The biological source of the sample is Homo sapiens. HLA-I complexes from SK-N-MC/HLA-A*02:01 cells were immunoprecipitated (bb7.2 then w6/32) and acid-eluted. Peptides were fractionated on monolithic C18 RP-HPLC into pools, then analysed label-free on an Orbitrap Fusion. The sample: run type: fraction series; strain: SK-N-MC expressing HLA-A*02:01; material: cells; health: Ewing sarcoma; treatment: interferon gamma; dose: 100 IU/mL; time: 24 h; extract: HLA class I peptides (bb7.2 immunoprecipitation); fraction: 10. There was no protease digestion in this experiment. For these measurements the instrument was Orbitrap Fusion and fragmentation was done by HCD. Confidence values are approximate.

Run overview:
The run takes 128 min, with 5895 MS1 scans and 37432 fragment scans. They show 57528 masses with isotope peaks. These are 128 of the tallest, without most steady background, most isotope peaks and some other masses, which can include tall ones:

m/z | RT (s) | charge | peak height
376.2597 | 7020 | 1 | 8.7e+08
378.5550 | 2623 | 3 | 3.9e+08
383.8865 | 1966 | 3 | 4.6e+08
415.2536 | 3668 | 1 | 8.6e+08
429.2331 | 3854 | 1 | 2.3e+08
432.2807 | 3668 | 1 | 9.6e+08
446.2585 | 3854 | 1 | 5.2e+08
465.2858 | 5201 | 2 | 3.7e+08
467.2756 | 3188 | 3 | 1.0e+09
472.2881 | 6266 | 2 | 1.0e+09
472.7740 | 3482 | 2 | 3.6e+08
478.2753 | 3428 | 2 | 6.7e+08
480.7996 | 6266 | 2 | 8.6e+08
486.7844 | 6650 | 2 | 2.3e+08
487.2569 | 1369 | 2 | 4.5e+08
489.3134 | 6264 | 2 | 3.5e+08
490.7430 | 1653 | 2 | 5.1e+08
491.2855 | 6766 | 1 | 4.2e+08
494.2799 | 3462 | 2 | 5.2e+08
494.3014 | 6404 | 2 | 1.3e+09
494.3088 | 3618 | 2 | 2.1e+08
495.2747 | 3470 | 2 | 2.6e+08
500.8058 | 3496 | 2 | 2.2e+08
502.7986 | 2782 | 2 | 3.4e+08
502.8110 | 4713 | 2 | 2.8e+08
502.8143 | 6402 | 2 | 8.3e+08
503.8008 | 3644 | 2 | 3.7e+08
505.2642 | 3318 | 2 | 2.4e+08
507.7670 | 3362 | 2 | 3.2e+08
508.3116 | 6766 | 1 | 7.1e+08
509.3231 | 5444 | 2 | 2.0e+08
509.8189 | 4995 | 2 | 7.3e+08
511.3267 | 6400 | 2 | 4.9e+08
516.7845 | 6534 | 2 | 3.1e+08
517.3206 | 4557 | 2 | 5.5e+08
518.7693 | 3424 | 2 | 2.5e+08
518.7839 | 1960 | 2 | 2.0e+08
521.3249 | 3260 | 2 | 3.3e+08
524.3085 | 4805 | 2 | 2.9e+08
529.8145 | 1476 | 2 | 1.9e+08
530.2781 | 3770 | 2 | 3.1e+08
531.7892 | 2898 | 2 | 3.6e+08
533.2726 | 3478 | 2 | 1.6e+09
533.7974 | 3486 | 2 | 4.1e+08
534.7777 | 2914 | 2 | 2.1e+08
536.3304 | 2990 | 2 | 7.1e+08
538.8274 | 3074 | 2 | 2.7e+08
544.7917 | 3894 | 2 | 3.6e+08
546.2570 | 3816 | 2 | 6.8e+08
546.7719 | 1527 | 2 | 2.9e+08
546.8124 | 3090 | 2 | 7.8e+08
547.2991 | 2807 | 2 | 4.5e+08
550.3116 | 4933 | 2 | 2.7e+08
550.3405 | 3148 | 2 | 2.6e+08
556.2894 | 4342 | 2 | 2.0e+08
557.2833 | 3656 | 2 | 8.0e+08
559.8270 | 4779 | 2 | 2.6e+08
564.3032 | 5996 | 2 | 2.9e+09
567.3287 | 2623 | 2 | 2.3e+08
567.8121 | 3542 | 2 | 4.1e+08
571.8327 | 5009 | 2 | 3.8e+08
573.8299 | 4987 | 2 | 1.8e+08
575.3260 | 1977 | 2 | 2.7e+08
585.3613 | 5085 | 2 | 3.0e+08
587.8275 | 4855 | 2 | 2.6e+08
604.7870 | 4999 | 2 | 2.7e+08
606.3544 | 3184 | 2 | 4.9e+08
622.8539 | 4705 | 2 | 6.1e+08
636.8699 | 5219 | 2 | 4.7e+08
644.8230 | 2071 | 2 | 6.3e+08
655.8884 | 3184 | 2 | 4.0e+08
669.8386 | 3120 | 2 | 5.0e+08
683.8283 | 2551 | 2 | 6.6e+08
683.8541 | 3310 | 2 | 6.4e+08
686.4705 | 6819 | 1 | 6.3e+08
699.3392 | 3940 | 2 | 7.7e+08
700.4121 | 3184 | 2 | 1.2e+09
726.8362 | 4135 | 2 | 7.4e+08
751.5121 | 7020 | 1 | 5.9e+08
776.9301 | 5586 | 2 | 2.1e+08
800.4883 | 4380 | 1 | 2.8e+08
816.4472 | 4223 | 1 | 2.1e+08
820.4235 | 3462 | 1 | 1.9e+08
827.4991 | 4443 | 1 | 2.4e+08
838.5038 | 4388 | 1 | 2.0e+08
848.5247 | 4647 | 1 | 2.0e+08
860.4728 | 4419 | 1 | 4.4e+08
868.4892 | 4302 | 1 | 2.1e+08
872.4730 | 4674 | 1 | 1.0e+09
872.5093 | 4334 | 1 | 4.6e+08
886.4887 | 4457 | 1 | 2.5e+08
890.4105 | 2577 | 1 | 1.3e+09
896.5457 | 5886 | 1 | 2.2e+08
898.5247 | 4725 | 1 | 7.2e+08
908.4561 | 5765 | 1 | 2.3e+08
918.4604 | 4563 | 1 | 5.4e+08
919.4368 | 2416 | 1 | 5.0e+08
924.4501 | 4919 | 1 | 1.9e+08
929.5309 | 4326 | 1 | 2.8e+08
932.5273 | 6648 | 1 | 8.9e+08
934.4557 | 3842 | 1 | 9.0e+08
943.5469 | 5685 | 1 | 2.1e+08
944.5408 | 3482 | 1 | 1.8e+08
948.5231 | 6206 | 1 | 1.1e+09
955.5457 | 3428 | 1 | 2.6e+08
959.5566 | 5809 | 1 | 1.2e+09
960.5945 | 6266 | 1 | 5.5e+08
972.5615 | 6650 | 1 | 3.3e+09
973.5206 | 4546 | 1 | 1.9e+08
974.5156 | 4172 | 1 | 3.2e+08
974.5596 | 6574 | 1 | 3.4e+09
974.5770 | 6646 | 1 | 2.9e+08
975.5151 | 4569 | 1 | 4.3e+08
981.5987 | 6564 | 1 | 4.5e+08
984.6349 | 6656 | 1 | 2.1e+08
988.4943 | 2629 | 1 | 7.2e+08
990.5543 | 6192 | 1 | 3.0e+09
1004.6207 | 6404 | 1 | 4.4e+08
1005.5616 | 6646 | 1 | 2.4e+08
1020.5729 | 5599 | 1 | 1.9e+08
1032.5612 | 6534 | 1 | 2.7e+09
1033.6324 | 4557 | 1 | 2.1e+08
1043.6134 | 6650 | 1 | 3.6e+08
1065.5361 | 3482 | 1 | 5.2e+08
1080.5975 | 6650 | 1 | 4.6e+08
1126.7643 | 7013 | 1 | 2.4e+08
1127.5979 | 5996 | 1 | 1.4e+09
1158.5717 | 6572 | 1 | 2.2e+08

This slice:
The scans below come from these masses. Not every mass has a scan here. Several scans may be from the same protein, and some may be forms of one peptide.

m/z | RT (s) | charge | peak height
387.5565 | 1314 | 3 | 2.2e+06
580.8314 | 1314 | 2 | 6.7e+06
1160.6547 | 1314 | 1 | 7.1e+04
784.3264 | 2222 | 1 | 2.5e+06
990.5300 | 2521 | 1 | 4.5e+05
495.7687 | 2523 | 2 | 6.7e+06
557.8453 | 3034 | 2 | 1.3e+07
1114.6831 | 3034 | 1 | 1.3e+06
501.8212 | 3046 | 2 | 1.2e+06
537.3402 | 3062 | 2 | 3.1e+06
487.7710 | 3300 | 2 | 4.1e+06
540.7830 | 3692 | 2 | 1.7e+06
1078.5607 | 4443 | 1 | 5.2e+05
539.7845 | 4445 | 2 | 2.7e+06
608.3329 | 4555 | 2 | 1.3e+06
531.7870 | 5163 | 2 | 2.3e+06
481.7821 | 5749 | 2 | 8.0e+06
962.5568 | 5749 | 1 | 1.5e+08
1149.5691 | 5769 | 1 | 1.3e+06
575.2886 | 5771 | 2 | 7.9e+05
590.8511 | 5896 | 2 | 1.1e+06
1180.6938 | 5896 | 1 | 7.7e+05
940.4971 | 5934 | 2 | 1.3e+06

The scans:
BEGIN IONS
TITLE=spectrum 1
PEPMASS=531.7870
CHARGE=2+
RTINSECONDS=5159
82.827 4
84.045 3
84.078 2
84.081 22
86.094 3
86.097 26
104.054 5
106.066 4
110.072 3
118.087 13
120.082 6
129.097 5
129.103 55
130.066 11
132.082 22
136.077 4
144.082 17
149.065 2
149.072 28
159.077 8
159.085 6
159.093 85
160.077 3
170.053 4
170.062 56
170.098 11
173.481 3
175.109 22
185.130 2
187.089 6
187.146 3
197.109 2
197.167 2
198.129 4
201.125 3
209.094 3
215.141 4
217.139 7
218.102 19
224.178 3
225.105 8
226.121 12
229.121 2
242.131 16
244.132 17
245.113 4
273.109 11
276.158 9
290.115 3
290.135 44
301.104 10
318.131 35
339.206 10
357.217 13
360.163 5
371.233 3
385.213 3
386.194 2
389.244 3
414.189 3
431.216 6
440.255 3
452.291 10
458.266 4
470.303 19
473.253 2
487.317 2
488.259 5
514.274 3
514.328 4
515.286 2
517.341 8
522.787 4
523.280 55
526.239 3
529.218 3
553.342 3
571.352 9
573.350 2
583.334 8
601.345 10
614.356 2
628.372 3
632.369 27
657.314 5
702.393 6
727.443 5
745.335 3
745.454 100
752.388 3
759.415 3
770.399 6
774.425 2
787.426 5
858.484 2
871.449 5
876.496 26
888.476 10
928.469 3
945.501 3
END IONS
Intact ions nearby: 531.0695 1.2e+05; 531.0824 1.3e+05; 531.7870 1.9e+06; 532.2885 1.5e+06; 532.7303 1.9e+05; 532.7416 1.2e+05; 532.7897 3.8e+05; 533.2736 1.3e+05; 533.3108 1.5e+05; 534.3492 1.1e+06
Putative peptide: WMLDKLTGV
How sure: near certain, 99%
From: Small ribosomal subunit protein eS4, X isoform (RPS4X, P62701) (or a close relative)
Peaks accounted for:
118.087 y1
175.109 y2
276.158 y3
389.244 y4
517.341 y5
632.369 y6
745.454 y7
876.496 y8
318.131 b2
431.216 b3
787.426 b6
888.476 b7
945.501 b8
473.253 b8^2
371.233 y4-H2O
614.356 y6-H2O
727.443 y7-H2O
858.484 y8-H2O
657.314 b5-NH3
770.399 b6-NH3
385.213 b6-H2O^2
871.449 b7-NH3
928.469 b8-NH3
290.135 a2
522.787 p-H2O^2
523.280 p-NH3^2
159.077 int TG
187.146 int LT-CO
201.125 int LD-CO
215.141 int LT
229.121 int LD
244.132 int DK
357.217 int LDK
360.163 int MLD
458.266 int DKLT
470.303 int LDKL
488.259 int MLDK
84.081 immonium K-NH3
86.097 immonium L/I
104.054 immonium M
159.093 immonium W

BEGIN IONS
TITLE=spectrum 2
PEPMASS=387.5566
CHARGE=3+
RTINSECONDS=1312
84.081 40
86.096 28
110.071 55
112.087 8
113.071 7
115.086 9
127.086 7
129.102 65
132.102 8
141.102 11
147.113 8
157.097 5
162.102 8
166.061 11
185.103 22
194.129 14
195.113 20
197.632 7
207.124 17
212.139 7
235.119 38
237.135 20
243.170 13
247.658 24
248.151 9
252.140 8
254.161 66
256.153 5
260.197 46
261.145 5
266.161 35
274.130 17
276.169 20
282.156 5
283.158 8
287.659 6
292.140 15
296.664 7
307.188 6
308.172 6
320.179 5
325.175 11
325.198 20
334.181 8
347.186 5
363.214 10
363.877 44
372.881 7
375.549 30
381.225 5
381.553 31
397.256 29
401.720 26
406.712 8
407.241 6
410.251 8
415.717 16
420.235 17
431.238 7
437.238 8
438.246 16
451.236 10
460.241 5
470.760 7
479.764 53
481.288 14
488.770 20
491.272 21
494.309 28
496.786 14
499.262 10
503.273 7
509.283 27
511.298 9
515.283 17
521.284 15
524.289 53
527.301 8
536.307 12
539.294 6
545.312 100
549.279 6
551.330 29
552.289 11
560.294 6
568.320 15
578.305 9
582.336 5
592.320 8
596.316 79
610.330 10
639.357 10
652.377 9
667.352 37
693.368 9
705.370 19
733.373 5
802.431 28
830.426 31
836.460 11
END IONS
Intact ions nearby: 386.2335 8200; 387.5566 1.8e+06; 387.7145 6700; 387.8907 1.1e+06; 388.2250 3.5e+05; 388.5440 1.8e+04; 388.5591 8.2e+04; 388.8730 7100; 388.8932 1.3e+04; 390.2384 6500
Putative peptide: APRPSTGPHKL
How sure: near certain, 99%
From: Small ribosomal subunit protein eS4, X isoform (RPS4X, P62701) (or a close relative)
Peaks accounted for:
132.102 y1
260.197 y2
397.256 y3
494.309 y4
247.658 y4^2
551.330 y5
276.169 y5^2
652.377 y6
836.460 y8
496.786 y9^2
545.312 y10^2
363.877 y10^3
325.198 b3
509.283 b5
610.330 b6
667.352 b7
334.181 b7^2
451.236 b9^2
515.283 b10^2
243.170 y2-NH3
536.307 y10-H2O^2
307.188 b3-H2O
308.172 b3-NH3
491.272 b5-H2O
592.320 b6-H2O
296.664 b6-H2O^2
325.175 b7-H2O^2
141.102 a2
481.288 a5
582.336 a6
639.357 a7
381.553 p-H2O^3
292.140 int GPH
363.214 int PHK
420.235 int GPHK
438.246 int PRPS
539.294 int PRPST
596.316 int PRPSTG
84.081 immonium K-NH3
86.096 immonium L/I
110.071 immonium H
112.087 immonium R-NH3

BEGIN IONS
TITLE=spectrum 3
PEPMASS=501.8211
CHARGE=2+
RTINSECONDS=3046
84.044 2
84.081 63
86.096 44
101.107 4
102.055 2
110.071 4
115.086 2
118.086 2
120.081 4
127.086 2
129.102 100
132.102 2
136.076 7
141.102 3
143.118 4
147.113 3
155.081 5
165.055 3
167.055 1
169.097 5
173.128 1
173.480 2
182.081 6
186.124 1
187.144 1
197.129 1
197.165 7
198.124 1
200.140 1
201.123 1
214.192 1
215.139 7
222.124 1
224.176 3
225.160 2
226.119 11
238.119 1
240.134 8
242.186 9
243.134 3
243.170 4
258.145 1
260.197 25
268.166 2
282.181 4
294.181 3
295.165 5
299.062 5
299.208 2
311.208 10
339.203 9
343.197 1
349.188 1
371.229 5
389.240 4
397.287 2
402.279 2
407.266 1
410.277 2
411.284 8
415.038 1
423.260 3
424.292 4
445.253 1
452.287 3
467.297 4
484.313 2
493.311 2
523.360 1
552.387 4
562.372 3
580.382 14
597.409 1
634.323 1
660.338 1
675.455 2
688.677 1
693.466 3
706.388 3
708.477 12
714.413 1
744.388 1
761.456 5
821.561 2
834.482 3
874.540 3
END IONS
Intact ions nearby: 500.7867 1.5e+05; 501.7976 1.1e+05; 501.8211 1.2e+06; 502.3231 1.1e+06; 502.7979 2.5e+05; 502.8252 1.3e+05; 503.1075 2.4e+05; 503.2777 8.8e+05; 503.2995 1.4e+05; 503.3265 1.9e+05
Putative peptide: KLGPALKIY
How sure: near certain, 99%
From: Polyhomeotic-like protein 2 (PHC2, Q8IXK0) (or a close relative)
Peaks accounted for:
182.081 y1
295.165 y2
423.260 y3
761.456 y7
874.540 y8
242.186 b2
299.208 b3
467.297 b5
580.382 b6
708.477 b7
821.561 b8
411.284 b8^2
224.176 b2-H2O
225.160 b2-NH3
282.181 b3-NH3
562.372 b6-H2O
402.279 b8-H2O^2
101.107 a1
214.192 a2
552.387 a6
493.311 p-NH3^2
226.119 int GPA
268.166 int LGP
339.203 int LGPA
410.277 int PALK
523.360 int PALKI
84.081 immonium K-NH3
86.096 immonium L/I
136.076 immonium Y

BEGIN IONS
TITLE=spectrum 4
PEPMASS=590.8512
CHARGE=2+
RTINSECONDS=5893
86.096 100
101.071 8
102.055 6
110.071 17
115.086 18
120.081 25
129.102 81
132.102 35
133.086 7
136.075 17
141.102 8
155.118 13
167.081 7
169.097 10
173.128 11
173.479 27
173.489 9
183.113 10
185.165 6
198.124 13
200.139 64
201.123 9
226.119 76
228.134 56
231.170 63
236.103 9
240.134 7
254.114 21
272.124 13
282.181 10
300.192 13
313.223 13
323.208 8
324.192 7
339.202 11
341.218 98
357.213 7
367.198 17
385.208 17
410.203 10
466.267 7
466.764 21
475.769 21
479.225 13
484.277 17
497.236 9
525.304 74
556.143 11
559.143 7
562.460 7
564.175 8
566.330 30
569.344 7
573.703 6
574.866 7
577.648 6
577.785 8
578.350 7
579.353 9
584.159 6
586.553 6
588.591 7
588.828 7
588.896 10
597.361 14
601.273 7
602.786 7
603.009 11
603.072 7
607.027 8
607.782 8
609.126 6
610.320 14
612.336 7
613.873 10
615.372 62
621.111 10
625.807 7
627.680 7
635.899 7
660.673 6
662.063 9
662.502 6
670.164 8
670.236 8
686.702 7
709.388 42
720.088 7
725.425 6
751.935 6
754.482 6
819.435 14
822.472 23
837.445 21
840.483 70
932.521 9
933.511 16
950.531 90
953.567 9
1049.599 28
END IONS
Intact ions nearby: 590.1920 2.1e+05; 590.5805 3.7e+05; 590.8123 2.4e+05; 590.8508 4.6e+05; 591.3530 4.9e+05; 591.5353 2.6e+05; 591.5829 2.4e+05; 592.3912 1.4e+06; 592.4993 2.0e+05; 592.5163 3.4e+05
Putative peptide: NLLPQPSSIVL
How sure: near certain, 99%
From: Zinc finger CCHC domain-containing protein 8 (ZCCHC8, Q6NZY4)
Peaks accounted for:
132.102 y1
231.170 y2
615.372 y6
840.483 y8
953.567 y9
228.134 b2
341.218 b3
566.330 b5
837.445 b8
950.531 b9
1049.599 b10
597.361 y6-H2O
725.425 y7-H2O
822.472 y8-H2O
323.208 b3-H2O
324.192 b3-NH3
819.435 b8-H2O
932.521 b9-H2O
933.511 b9-NH3
200.139 a2
313.223 a3
173.128 int SI-CO
183.113 int SI-H2O
198.124 int PQ-CO
201.123 int SI
226.119 int PQ
254.114 int PSS-H2O
272.124 int PSS
282.181 int SIV-H2O
300.192 int SIV
339.202 int LPQ
385.208 int PSSI
410.203 int PQPS
484.277 int PSSIV
497.236 int PQPSS
610.320 int PQPSSI
86.096 immonium L/I
101.071 immonium Q

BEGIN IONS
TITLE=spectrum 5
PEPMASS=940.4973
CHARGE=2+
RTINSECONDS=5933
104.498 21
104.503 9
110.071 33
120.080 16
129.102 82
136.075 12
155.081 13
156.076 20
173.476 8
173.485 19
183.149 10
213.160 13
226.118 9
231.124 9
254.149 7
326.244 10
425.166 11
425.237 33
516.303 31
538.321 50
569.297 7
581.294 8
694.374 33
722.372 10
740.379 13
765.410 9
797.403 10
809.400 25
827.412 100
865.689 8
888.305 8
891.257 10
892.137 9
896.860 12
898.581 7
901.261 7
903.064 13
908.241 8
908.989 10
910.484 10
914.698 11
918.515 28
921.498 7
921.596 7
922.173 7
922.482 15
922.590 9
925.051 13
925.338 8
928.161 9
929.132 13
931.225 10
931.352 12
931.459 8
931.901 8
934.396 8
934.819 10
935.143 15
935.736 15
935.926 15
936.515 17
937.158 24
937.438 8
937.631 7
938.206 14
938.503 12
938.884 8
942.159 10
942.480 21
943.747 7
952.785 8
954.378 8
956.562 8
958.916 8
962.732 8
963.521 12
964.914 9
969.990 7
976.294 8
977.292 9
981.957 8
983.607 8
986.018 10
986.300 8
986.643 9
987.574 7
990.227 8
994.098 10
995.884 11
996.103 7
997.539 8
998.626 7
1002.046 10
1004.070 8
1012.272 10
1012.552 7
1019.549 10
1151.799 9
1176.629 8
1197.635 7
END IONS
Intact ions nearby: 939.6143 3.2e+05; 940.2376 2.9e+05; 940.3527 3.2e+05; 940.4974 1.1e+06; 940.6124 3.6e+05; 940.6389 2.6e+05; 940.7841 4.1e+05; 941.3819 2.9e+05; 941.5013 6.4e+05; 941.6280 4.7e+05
Putative peptide: unknown

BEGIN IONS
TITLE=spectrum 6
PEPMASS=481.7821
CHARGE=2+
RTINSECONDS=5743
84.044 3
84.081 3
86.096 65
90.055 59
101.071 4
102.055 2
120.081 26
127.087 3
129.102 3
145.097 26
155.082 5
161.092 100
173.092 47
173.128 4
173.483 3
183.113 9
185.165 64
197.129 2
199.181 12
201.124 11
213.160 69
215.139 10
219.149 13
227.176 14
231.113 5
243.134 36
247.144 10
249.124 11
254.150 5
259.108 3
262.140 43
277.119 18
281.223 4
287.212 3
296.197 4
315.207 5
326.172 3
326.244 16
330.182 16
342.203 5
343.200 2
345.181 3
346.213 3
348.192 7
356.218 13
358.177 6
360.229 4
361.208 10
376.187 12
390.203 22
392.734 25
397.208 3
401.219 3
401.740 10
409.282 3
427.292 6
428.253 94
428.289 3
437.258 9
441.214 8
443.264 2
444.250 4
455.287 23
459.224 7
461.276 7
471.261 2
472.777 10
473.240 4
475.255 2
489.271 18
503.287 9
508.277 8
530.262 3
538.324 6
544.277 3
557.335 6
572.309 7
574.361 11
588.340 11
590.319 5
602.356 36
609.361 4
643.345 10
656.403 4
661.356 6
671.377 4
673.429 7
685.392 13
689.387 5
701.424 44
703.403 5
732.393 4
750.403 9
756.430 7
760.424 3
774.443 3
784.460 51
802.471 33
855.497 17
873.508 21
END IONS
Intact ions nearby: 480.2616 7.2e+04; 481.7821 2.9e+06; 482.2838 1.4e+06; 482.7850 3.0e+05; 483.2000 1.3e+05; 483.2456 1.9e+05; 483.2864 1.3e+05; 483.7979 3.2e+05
Putative peptide: VLLEFVTAA
How sure: near certain, 99%
From: Green fluorescent protein (GFP, P42212, Aequorea victoria)
Peaks accounted for:
90.055 y1
161.092 y2
262.140 y3
361.208 y4
508.277 y5
750.403 y7
213.160 b2
326.244 b3
455.287 b4
602.356 b5
701.424 b6
802.471 b7
873.508 b8
343.200 y4-H2O
732.393 y7-H2O
784.460 b7-H2O
855.497 b8-H2O
185.165 a2
427.292 a4
574.361 a5
673.429 a6
472.777 p-H2O^2
145.097 int TA-CO
155.082 int TA-H2O
173.092 int TA
173.128 int VT-CO
183.113 int VT-H2O
199.181 int LL-CO
201.124 int VT
215.139 int LE-CO
219.149 int FV-CO
227.176 int LL
243.134 int LE
247.144 int FV
249.124 int EF-CO
259.108 int EF-H2O
277.119 int EF
330.182 int FVT-H2O
348.192 int FVT
356.218 int LLE
358.177 int EFV-H2O
376.187 int EFV
390.203 int LEF
489.271 int LEFV
503.287 int LLEF
84.044 immonium E-H2O
86.096 immonium L/I
102.055 immonium E
120.081 immonium F

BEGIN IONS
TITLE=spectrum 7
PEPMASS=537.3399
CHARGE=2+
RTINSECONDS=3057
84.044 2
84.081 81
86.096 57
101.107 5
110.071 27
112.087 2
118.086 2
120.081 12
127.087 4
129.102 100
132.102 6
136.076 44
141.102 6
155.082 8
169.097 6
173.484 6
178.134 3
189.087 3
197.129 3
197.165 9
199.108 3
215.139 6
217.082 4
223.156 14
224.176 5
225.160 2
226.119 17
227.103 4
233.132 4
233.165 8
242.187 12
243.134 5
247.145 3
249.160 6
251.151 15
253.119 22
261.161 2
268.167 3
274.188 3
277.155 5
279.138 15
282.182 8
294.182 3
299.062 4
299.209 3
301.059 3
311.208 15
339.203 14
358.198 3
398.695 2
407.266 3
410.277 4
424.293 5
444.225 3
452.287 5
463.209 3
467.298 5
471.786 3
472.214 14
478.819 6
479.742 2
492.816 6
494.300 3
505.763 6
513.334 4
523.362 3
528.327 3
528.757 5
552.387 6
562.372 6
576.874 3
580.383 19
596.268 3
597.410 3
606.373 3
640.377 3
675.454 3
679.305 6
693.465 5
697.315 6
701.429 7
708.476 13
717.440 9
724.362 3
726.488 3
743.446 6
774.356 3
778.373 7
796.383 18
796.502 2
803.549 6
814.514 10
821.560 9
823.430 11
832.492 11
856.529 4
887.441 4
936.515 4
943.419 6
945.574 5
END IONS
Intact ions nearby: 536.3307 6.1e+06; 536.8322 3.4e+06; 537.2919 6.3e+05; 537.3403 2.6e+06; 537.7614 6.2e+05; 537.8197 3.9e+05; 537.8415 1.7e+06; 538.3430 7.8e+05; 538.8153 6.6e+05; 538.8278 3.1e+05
Relative to scan 3, the neutral mass is about 71.04 Da heavier. Recurring here: that scan's b2, b3, b5, b6, b7 and b8. Shifted by that mass: scan 3's y1 to 253.119 (y2 here), y3 to 494.300 (y4 here), y7 to 832.492 (y8 here), y8 to 945.574 (y9 here).
Putative peptide: KLGPALKIYA
How sure: near certain, 99%
From: Polyhomeotic-like protein 2 (PHC2, Q8IXK0)
Peaks accounted for:
253.119 y2
494.300 y4
832.492 y8
945.574 y9
242.187 b2
299.209 b3
467.298 b5
580.383 b6
708.476 b7
821.560 b8
492.816 b9^2
224.176 b2-H2O
225.160 b2-NH3
282.182 b3-NH3
562.372 b6-H2O
803.549 b8-H2O
101.107 a1
552.387 a6
226.119 int GPA
268.167 int LGP
339.203 int LGPA
410.277 int PALK
523.362 int PALKI
84.081 immonium K-NH3
86.096 immonium L/I
136.076 immonium Y
Apparently also in the isolation window: HLSEETVM[+15.9949]L (2+), giving y1 132.102, b2 251.151, y2 279.138, b5 596.268, b6 697.315, b7 796.383, b8 943.419

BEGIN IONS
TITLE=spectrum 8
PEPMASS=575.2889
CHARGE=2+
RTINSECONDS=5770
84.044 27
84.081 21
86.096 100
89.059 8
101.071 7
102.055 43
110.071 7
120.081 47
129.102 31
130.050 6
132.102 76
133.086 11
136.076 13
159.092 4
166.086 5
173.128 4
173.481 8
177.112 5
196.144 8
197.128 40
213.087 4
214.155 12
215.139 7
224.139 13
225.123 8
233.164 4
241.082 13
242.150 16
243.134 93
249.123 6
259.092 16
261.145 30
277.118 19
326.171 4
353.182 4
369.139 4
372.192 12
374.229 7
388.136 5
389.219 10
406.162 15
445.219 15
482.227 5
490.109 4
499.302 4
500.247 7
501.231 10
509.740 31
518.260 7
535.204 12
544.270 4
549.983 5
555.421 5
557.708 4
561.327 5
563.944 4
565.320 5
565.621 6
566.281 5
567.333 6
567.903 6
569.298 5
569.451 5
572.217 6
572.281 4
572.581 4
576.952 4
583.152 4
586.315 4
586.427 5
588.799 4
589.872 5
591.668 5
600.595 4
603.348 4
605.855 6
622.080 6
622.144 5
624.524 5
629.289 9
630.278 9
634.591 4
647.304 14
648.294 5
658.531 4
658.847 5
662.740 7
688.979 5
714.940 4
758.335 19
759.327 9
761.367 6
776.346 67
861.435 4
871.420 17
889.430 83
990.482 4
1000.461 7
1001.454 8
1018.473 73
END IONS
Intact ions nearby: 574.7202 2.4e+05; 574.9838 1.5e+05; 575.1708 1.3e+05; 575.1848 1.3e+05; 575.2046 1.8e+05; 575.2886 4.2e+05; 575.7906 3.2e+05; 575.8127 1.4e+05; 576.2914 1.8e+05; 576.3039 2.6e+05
Putative peptide: QLFEEEIEL
How sure: near certain, 99%
From: G patch domain-containing protein 3 (GPATCH3, Q96I76)
Peaks accounted for:
132.102 y1
261.145 y2
374.229 y3
242.150 b2
389.219 b3
518.260 b4
647.304 b5
776.346 b6
889.430 b7
1018.473 b8
243.134 y2-H2O
224.139 b2-H2O
225.123 b2-NH3
372.192 b3-NH3
500.247 b4-H2O
501.231 b4-NH3
629.289 b5-H2O
630.278 b5-NH3
758.335 b6-H2O
759.327 b6-NH3
871.420 b7-H2O
1000.461 b8-H2O
1001.454 b8-NH3
101.071 a1
214.155 a2
861.435 a7
990.482 a8
566.281 p-H2O^2
241.082 int EE-H2O
249.123 int FE-CO
259.092 int EE
277.118 int FE
388.136 int EEE
406.162 int FEE
535.204 int FEEE
84.044 immonium E-H2O
86.096 immonium L/I
102.055 immonium E
120.081 immonium F

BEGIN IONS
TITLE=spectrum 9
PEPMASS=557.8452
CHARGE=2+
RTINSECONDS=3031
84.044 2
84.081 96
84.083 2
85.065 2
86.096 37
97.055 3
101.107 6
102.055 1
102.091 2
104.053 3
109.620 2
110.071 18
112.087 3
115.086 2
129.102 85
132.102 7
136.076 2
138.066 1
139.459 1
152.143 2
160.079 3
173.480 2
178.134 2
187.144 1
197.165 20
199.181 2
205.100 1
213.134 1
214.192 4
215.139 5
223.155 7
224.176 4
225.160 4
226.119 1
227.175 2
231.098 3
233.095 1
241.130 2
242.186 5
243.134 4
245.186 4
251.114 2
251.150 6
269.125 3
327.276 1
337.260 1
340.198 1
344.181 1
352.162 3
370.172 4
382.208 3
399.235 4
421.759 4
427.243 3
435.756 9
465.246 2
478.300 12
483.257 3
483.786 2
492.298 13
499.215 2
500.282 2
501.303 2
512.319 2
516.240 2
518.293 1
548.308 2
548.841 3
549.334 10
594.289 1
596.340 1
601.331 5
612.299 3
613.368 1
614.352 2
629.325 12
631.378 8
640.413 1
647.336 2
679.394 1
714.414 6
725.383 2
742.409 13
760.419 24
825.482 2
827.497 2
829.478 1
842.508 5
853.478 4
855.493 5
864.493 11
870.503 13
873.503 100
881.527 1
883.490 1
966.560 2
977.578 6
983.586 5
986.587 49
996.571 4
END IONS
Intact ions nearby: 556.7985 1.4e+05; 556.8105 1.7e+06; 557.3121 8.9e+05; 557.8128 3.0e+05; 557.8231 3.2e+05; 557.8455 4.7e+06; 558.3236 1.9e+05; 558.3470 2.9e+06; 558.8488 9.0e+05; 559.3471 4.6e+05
Putative peptide: KILERTEIL
How sure: near certain, 99%
From: Histone-lysine N-methyltransferase EZH2 (EZH2, Q15910)
Peaks accounted for:
132.102 y1
245.186 y2
631.378 y5
760.419 y6
873.503 y7
986.587 y8
242.186 b2
640.413 b5
870.503 b7
435.756 b7^2
983.586 b8
492.298 b8^2
227.175 y2-H2O
613.368 y5-H2O
614.352 y5-NH3
742.409 y6-H2O
855.493 y7-H2O
224.176 b2-H2O
225.160 b2-NH3
337.260 b3-H2O
853.478 b7-NH3
427.243 b7-NH3^2
966.560 b8-NH3
483.786 b8-NH3^2
101.107 a1
214.192 a2
327.276 a3
842.508 a7
548.841 p-H2O^2
549.334 p-NH3^2
215.139 int LE-CO
231.098 int TE
243.134 int LE
344.181 int TEI
399.235 int LER
500.282 int LERT
512.319 int ILER
516.240 int ERTE
84.044 immonium E-H2O
84.081 immonium K-NH3
86.096 immonium L/I
102.055 immonium E
112.087 immonium R-NH3

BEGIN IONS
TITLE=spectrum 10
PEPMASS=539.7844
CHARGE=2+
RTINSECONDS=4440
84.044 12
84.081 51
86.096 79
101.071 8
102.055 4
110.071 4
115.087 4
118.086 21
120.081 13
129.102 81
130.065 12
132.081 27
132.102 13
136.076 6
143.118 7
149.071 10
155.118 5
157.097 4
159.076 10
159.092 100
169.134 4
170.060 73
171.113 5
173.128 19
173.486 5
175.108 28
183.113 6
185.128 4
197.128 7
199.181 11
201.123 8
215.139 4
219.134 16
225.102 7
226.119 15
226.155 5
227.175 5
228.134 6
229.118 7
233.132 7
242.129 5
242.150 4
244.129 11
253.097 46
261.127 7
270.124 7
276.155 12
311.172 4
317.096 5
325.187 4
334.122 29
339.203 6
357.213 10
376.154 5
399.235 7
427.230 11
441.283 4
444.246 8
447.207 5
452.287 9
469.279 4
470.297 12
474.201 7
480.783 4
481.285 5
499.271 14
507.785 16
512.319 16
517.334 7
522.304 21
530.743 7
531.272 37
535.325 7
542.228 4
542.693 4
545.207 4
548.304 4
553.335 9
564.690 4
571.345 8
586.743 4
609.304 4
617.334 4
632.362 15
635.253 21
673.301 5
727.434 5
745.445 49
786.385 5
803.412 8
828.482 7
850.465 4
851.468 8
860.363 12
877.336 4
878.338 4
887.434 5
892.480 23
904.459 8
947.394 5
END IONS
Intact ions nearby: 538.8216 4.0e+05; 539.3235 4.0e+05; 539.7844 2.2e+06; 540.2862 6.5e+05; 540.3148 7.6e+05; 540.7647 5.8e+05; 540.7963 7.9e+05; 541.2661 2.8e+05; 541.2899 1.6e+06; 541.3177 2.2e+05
Compared with scan 1, the neutral mass is about 15.99 Da heavier. Shared peaks include scan 1's y1, y2, y3, y5, y6 and y7. Moved by the same mass: scan 1's b2 to 334.122, b3 to 447.207, b6 to 803.412, b7 to 904.459, y8 to 892.480.
Putative peptide: WM[+15.9949]LDKLTGV
How sure: near certain, 99%
From: Small ribosomal subunit protein eS4, X isoform (RPS4X, P62701) (or a close relative)
Peaks accounted for:
118.086 y1
175.108 y2
276.155 y3
517.334 y5
632.362 y6
745.445 y7
892.480 y8
334.122 b2
447.207 b3
803.412 b6
904.459 b7
157.097 y2-H2O
727.434 y7-H2O
828.482 y8-CH4SO
270.124 b2-CH4SO
673.301 b5-NH3
786.385 b6-NH3
887.434 b7-NH3
507.785 p-CH4SO^2
531.272 p-NH3^2
357.213 int LDK
376.154 int M[+15.9949]LD
470.297 int LDKL
84.081 immonium K-NH3
86.096 immonium L/I
159.092 immonium W

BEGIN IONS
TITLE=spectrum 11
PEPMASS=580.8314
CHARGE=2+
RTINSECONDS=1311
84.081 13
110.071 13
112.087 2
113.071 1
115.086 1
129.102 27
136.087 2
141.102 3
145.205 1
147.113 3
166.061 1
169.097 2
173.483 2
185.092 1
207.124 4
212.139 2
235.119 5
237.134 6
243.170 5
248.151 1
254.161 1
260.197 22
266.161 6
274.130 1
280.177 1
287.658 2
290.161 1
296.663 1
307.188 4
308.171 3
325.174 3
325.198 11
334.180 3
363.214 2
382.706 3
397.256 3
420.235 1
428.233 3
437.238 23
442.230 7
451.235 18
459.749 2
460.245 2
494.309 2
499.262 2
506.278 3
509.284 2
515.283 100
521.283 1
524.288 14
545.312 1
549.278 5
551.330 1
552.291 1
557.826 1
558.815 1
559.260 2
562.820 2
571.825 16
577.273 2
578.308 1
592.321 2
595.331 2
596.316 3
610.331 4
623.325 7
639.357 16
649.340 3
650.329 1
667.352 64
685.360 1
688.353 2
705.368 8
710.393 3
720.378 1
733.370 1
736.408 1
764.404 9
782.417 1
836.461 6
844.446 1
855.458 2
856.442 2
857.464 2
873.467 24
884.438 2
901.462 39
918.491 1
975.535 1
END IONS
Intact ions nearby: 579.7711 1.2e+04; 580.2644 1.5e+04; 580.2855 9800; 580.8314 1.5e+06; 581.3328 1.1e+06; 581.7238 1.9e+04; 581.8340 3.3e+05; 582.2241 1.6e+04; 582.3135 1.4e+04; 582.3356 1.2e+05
Same neutral mass as scan 2, in a different charge state and at about the same time. Shared peaks include that scan's b9^2, b10^2, y2, y3, y4, y5, y8 and y10^2.
Putative peptide: APRPSTGPHKL
How sure: near certain, 99%
From: Small ribosomal subunit protein eS4, X isoform (RPS4X, P62701) (or a close relative)
Peaks accounted for:
260.197 y2
397.256 y3
494.309 y4
551.330 y5
836.461 y8
545.312 y10^2
169.097 b2
325.198 b3
509.284 b5
610.331 b6
667.352 b7
334.180 b7^2
764.404 b8
382.706 b8^2
901.462 b9
451.235 b9^2
515.283 b10^2
243.170 y2-NH3
975.535 y9-NH3
307.188 b3-H2O
308.171 b3-NH3
592.321 b6-H2O
296.663 b6-H2O^2
649.340 b7-H2O
650.329 b7-NH3
325.174 b7-H2O^2
884.438 b9-NH3
442.230 b9-H2O^2
506.278 b10-H2O^2
141.102 a2
639.357 a7
736.408 a8
873.467 a9
571.825 p-H2O^2
185.092 int PS
207.124 int PH-CO
235.119 int PH
254.161 int PR
266.161 int HK
363.214 int PHK
420.235 int GPHK
577.273 int PSTGPH
596.316 int PRPSTG
84.081 immonium K-NH3
110.071 immonium H
112.087 immonium R-NH3

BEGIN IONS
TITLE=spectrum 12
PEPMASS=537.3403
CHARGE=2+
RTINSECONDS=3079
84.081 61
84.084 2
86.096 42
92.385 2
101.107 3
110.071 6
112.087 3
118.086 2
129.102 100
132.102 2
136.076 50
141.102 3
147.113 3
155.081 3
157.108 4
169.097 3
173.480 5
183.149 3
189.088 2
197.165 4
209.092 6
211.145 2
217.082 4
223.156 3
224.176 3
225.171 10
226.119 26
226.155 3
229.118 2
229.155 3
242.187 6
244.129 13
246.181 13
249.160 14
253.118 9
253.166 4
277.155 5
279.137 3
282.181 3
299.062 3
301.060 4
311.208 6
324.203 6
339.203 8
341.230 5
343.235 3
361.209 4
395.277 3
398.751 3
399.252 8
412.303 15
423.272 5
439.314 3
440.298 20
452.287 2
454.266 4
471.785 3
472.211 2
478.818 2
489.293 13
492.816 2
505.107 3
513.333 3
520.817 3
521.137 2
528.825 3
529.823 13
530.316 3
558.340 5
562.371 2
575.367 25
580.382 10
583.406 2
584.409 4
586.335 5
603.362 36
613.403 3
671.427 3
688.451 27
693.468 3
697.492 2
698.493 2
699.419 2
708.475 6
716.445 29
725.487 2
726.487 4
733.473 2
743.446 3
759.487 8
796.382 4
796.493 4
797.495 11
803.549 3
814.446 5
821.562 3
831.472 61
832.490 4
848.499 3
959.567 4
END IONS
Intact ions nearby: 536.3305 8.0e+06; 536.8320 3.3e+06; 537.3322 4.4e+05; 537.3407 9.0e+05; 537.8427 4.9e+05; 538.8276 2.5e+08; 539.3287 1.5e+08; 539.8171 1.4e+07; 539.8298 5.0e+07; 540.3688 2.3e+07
The same precursor as scan 7 and at about the same time. Shared peaks include that scan's b2, b6, b7, b8, b9^2, y2 and y8.
Putative peptide: KLGPALKIYA
How sure: very likely, 95%
From: Polyhomeotic-like protein 2 (PHC2, Q8IXK0)
Peaks accounted for:
253.118 y2
832.490 y8
242.187 b2
580.382 b6
708.475 b7
821.562 b8
492.816 b9^2
224.176 b2-H2O
282.181 b3-NH3
562.371 b6-H2O
803.549 b8-H2O
101.107 a1
528.825 p-NH3^2
84.081 immonium K-NH3
86.096 immonium L/I
136.076 immonium Y

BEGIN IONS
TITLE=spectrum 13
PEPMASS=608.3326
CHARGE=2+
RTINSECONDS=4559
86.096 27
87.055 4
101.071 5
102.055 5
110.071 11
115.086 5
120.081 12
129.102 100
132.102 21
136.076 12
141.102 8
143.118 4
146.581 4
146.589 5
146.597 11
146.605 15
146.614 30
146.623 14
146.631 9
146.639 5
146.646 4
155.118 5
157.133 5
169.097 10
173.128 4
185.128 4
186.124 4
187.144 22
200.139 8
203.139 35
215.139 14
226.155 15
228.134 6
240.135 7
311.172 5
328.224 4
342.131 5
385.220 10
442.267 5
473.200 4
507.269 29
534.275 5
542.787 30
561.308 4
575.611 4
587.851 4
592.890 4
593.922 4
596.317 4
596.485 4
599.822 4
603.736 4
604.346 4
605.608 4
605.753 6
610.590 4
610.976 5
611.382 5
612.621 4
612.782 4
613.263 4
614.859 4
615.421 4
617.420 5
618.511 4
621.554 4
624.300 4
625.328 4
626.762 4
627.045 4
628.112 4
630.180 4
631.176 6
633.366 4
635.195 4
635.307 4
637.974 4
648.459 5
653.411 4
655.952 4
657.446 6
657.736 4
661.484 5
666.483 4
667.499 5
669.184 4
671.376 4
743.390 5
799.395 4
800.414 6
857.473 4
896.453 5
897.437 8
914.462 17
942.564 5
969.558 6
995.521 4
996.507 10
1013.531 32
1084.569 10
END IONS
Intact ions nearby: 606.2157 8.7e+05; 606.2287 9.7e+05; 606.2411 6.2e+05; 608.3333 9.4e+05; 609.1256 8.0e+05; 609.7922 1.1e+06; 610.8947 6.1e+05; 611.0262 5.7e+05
Putative peptide: TLLNTQENVAL
How sure: near certain, 99%
From: Mitoferrin-1 (SLC25A37, Q9NYZ2)
Peaks accounted for:
132.102 y1
203.139 y2
215.139 b2
328.224 b3
442.267 b4
671.376 b6
800.414 b7
914.462 b8
1013.531 b9
1084.569 b10
185.128 y2-H2O
896.453 b8-H2O
897.437 b8-NH3
995.521 b9-H2O
996.507 b9-NH3
187.144 a2
599.822 p-NH3^2
473.200 int NTQE
86.096 immonium L/I
87.055 immonium N
101.071 immonium Q
102.055 immonium E
Apparently also in the isolation window: RLDPNFLLKV (2+), giving b3 385.220, b5 596.317, b6 743.390, b8 969.558

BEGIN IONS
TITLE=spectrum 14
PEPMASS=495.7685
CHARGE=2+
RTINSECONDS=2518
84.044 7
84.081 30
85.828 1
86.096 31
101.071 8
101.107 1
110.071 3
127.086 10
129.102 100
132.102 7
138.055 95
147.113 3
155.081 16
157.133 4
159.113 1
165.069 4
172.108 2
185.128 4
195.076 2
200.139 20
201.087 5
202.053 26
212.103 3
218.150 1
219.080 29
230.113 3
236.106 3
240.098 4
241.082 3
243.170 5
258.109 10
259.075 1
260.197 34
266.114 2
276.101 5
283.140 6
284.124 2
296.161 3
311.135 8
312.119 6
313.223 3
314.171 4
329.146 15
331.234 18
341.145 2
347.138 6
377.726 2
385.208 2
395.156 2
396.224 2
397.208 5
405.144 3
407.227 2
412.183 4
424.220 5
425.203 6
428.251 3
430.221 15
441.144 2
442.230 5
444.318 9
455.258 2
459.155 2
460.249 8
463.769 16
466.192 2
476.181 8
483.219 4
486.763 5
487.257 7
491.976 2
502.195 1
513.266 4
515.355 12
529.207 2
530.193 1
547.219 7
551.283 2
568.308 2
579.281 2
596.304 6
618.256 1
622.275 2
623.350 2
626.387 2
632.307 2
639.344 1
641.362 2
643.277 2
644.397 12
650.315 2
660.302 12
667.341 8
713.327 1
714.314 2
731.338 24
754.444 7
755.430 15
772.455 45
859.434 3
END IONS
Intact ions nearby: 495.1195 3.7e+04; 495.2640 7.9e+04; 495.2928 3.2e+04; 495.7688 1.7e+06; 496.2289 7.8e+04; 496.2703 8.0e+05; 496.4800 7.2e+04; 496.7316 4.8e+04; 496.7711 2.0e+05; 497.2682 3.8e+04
Putative peptide: AM[+15.9949]QEALAKL
How sure: near certain, 99%
From: Eukaryotic translation initiation factor 5B (EIF5B, O60841)
Peaks accounted for:
132.102 y1
260.197 y2
331.234 y3
444.318 y4
515.355 y5
644.397 y6
772.455 y7
460.249 y8^2
219.080 b2
347.138 b3
476.181 b4
547.219 b5
660.302 b6
731.338 b7
859.434 b8
430.221 b8^2
243.170 y2-NH3
313.223 y3-H2O
626.387 y6-H2O
754.444 y7-H2O
755.430 y7-NH3
377.726 y7-H2O^2
428.251 y8-CH4SO^2
155.081 b2-CH4SO
283.140 b3-CH4SO
412.183 b4-CH4SO
459.155 b4-NH3
483.219 b5-CH4SO
529.207 b5-H2O
530.193 b5-NH3
596.304 b6-CH4SO
643.277 b6-NH3
667.341 b7-CH4SO
713.327 b7-H2O
714.314 b7-NH3
632.307 a6
463.769 p-CH4SO^2
486.763 p-H2O^2
487.257 p-NH3^2
296.161 int EAL-H2O
311.135 int QEA-H2O
314.171 int EAL
329.146 int QEA
385.208 int EALA
405.144 int M[+15.9949]QE
442.230 int QEAL
84.044 immonium E-H2O
84.081 immonium K-NH3
86.096 immonium L/I
101.071 immonium Q
101.107 immonium K

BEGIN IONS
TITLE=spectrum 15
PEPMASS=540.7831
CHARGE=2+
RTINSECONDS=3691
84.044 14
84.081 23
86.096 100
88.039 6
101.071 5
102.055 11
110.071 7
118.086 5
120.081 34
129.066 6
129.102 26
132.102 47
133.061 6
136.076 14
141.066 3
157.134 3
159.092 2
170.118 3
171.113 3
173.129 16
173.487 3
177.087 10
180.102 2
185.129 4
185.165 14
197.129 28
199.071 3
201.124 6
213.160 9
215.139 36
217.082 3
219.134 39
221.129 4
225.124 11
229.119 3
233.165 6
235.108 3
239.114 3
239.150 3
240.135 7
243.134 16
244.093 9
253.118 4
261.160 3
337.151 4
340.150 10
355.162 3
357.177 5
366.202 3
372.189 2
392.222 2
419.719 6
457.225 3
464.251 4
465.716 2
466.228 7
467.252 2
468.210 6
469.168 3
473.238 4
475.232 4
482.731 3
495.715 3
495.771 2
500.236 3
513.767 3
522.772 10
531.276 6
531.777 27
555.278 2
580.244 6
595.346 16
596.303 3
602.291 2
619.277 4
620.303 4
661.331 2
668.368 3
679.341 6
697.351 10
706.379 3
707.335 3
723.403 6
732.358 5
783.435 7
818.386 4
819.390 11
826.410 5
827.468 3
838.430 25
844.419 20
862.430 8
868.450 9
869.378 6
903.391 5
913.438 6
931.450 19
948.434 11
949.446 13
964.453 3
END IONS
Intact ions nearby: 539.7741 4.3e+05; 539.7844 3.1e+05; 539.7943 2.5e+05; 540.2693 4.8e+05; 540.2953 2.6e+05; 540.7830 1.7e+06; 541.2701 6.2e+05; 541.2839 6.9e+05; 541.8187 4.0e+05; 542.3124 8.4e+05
Putative peptide: ELDQKTFSI
How sure: near certain, 99%
From: Chromodomain-helicase-DNA-binding protein 1 (CHD1, O14646)
Peaks accounted for:
132.102 y1
219.134 y2
366.202 y3
467.252 y4
595.346 y5
723.403 y6
838.430 y7
419.719 y7^2
243.134 b2
862.430 b7
475.232 b8^2
201.124 y2-H2O
706.379 y6-NH3
225.124 b2-H2O
340.150 b3-H2O
468.210 b4-H2O
596.303 b5-H2O
697.351 b6-H2O
844.419 b7-H2O
931.450 b8-H2O
466.228 b8-H2O^2
102.055 a1
215.139 a2
531.777 p-H2O^2
229.119 int LD
235.108 int FS
244.093 int DQ
357.177 int LDQ
372.189 int DQK
464.251 int KTFS
473.238 int DQKT
84.044 immonium E-H2O
84.081 immonium K-NH3
86.096 immonium L/I
88.039 immonium D
101.071 immonium Q
120.081 immonium F

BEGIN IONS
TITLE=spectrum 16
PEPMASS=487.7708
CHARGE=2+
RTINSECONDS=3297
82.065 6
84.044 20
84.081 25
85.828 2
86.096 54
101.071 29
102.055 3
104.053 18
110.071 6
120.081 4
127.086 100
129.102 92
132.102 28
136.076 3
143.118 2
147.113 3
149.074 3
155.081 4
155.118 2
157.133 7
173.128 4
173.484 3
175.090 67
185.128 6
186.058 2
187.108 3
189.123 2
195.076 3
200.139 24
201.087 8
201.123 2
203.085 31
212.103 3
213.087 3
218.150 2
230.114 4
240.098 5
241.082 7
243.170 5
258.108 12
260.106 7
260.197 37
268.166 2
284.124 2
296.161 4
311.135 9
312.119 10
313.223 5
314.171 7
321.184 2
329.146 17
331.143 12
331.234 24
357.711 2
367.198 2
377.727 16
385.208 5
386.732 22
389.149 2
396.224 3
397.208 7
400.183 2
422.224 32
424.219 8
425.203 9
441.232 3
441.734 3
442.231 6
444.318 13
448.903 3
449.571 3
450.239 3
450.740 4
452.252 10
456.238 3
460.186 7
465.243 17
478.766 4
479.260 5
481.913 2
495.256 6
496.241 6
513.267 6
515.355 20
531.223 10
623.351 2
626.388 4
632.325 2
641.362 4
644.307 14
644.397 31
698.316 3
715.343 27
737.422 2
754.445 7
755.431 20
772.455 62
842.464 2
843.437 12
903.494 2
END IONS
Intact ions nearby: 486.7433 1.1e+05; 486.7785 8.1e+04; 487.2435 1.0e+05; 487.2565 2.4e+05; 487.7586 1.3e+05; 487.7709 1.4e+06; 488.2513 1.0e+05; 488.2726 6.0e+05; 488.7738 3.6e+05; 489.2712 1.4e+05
Compared with scan 14, this peptide measures about 16.00 Da lighter. Recurring here: that scan's y1, y2, y3, y4, y5, y6 and y7. Moved by the same mass: scan 14's b2 to 203.085, b3 to 331.143, b4 to 460.186, b5 to 531.223, b6 to 644.307.
Putative peptide: AMQEALAKL
How sure: near certain, 99%
From: Eukaryotic translation initiation factor 5B (EIF5B, O60841)
Peaks accounted for:
132.102 y1
260.197 y2
331.234 y3
444.318 y4
515.355 y5
644.397 y6
772.455 y7
386.732 y7^2
903.494 y8
452.252 y8^2
203.085 b2
331.143 b3
460.186 b4
531.223 b5
644.307 b6
715.343 b7
843.437 b8
422.224 b8^2
243.170 y2-NH3
313.223 y3-H2O
626.388 y6-H2O
754.445 y7-H2O
755.431 y7-NH3
377.727 y7-H2O^2
698.316 b7-NH3
175.090 a2
478.766 p-H2O^2
479.260 p-NH3^2
157.133 int AL-CO
185.128 int AL
200.139 int AK
201.087 int EA
230.114 int QE-CO
240.098 int QE-H2O
258.108 int QE
260.106 int MQ
296.161 int EAL-H2O
311.135 int QEA-H2O
314.171 int EAL
329.146 int QEA
385.208 int EALA
389.149 int MQE
442.231 int QEAL
84.044 immonium E-H2O
84.081 immonium K-NH3
86.096 immonium L/I
101.071 immonium Q
102.055 immonium E
104.053 immonium M

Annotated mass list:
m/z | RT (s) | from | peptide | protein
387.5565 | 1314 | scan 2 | APRPSTGPHKL | RPS4X (or a close relative)
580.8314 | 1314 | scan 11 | APRPSTGPHKL | RPS4X (or a close relative)
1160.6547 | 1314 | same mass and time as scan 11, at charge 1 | APRPSTGPHKL | RPS4X (or a close relative)
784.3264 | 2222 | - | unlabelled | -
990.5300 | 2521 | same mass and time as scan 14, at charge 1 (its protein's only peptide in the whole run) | AM[+15.9949]QEALAKL | EIF5B (rests on one peptide)
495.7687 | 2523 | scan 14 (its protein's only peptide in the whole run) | AM[+15.9949]QEALAKL | EIF5B (rests on one peptide)
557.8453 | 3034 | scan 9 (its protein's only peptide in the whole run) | KILERTEIL | EZH2 (rests on one peptide)
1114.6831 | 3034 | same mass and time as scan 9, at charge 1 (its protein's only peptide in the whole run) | KILERTEIL | EZH2 (rests on one peptide)
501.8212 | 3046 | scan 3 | KLGPALKIY | PHC2 (or a close relative)
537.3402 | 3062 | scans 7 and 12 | KLGPALKIYA | PHC2
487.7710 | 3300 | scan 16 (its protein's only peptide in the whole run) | AMQEALAKL | EIF5B (rests on one peptide)
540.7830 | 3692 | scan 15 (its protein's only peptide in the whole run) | ELDQKTFSI | CHD1 (rests on one peptide)
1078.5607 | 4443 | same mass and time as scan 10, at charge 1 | WM[+15.9949]LDKLTGV | RPS4X (or a close relative)
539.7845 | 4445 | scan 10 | WM[+15.9949]LDKLTGV | RPS4X (or a close relative)
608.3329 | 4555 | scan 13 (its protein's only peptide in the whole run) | TLLNTQENVAL | SLC25A37 (rests on one peptide)
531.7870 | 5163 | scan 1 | WMLDKLTGV | RPS4X (or a close relative)
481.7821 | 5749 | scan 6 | VLLEFVTAA | GFP
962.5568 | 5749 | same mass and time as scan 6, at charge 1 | VLLEFVTAA | GFP
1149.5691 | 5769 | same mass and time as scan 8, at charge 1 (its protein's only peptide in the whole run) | QLFEEEIEL | GPATCH3 (rests on one peptide)
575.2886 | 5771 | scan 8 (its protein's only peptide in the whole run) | QLFEEEIEL | GPATCH3 (rests on one peptide)
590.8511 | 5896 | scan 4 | NLLPQPSSIVL | ZCCHC8
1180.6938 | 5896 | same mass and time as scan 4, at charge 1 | NLLPQPSSIVL | ZCCHC8
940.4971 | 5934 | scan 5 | unlabelled | -

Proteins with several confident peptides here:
- Scans 1, 2, 10 and 11: 2 peptides of Small ribosomal subunit protein eS4, X isoform (RPS4X, P62701). These scans cover residues 18-26 and 28-38 of its 263 residues. Each could also come from a close relative.
- Scans 3, 7 and 12: 2 peptides of Polyhomeotic-like protein 2 (PHC2, Q8IXK0). These scans cover residues 841-850 of its 858 residues. 1 of the peptides could also come from a close relative.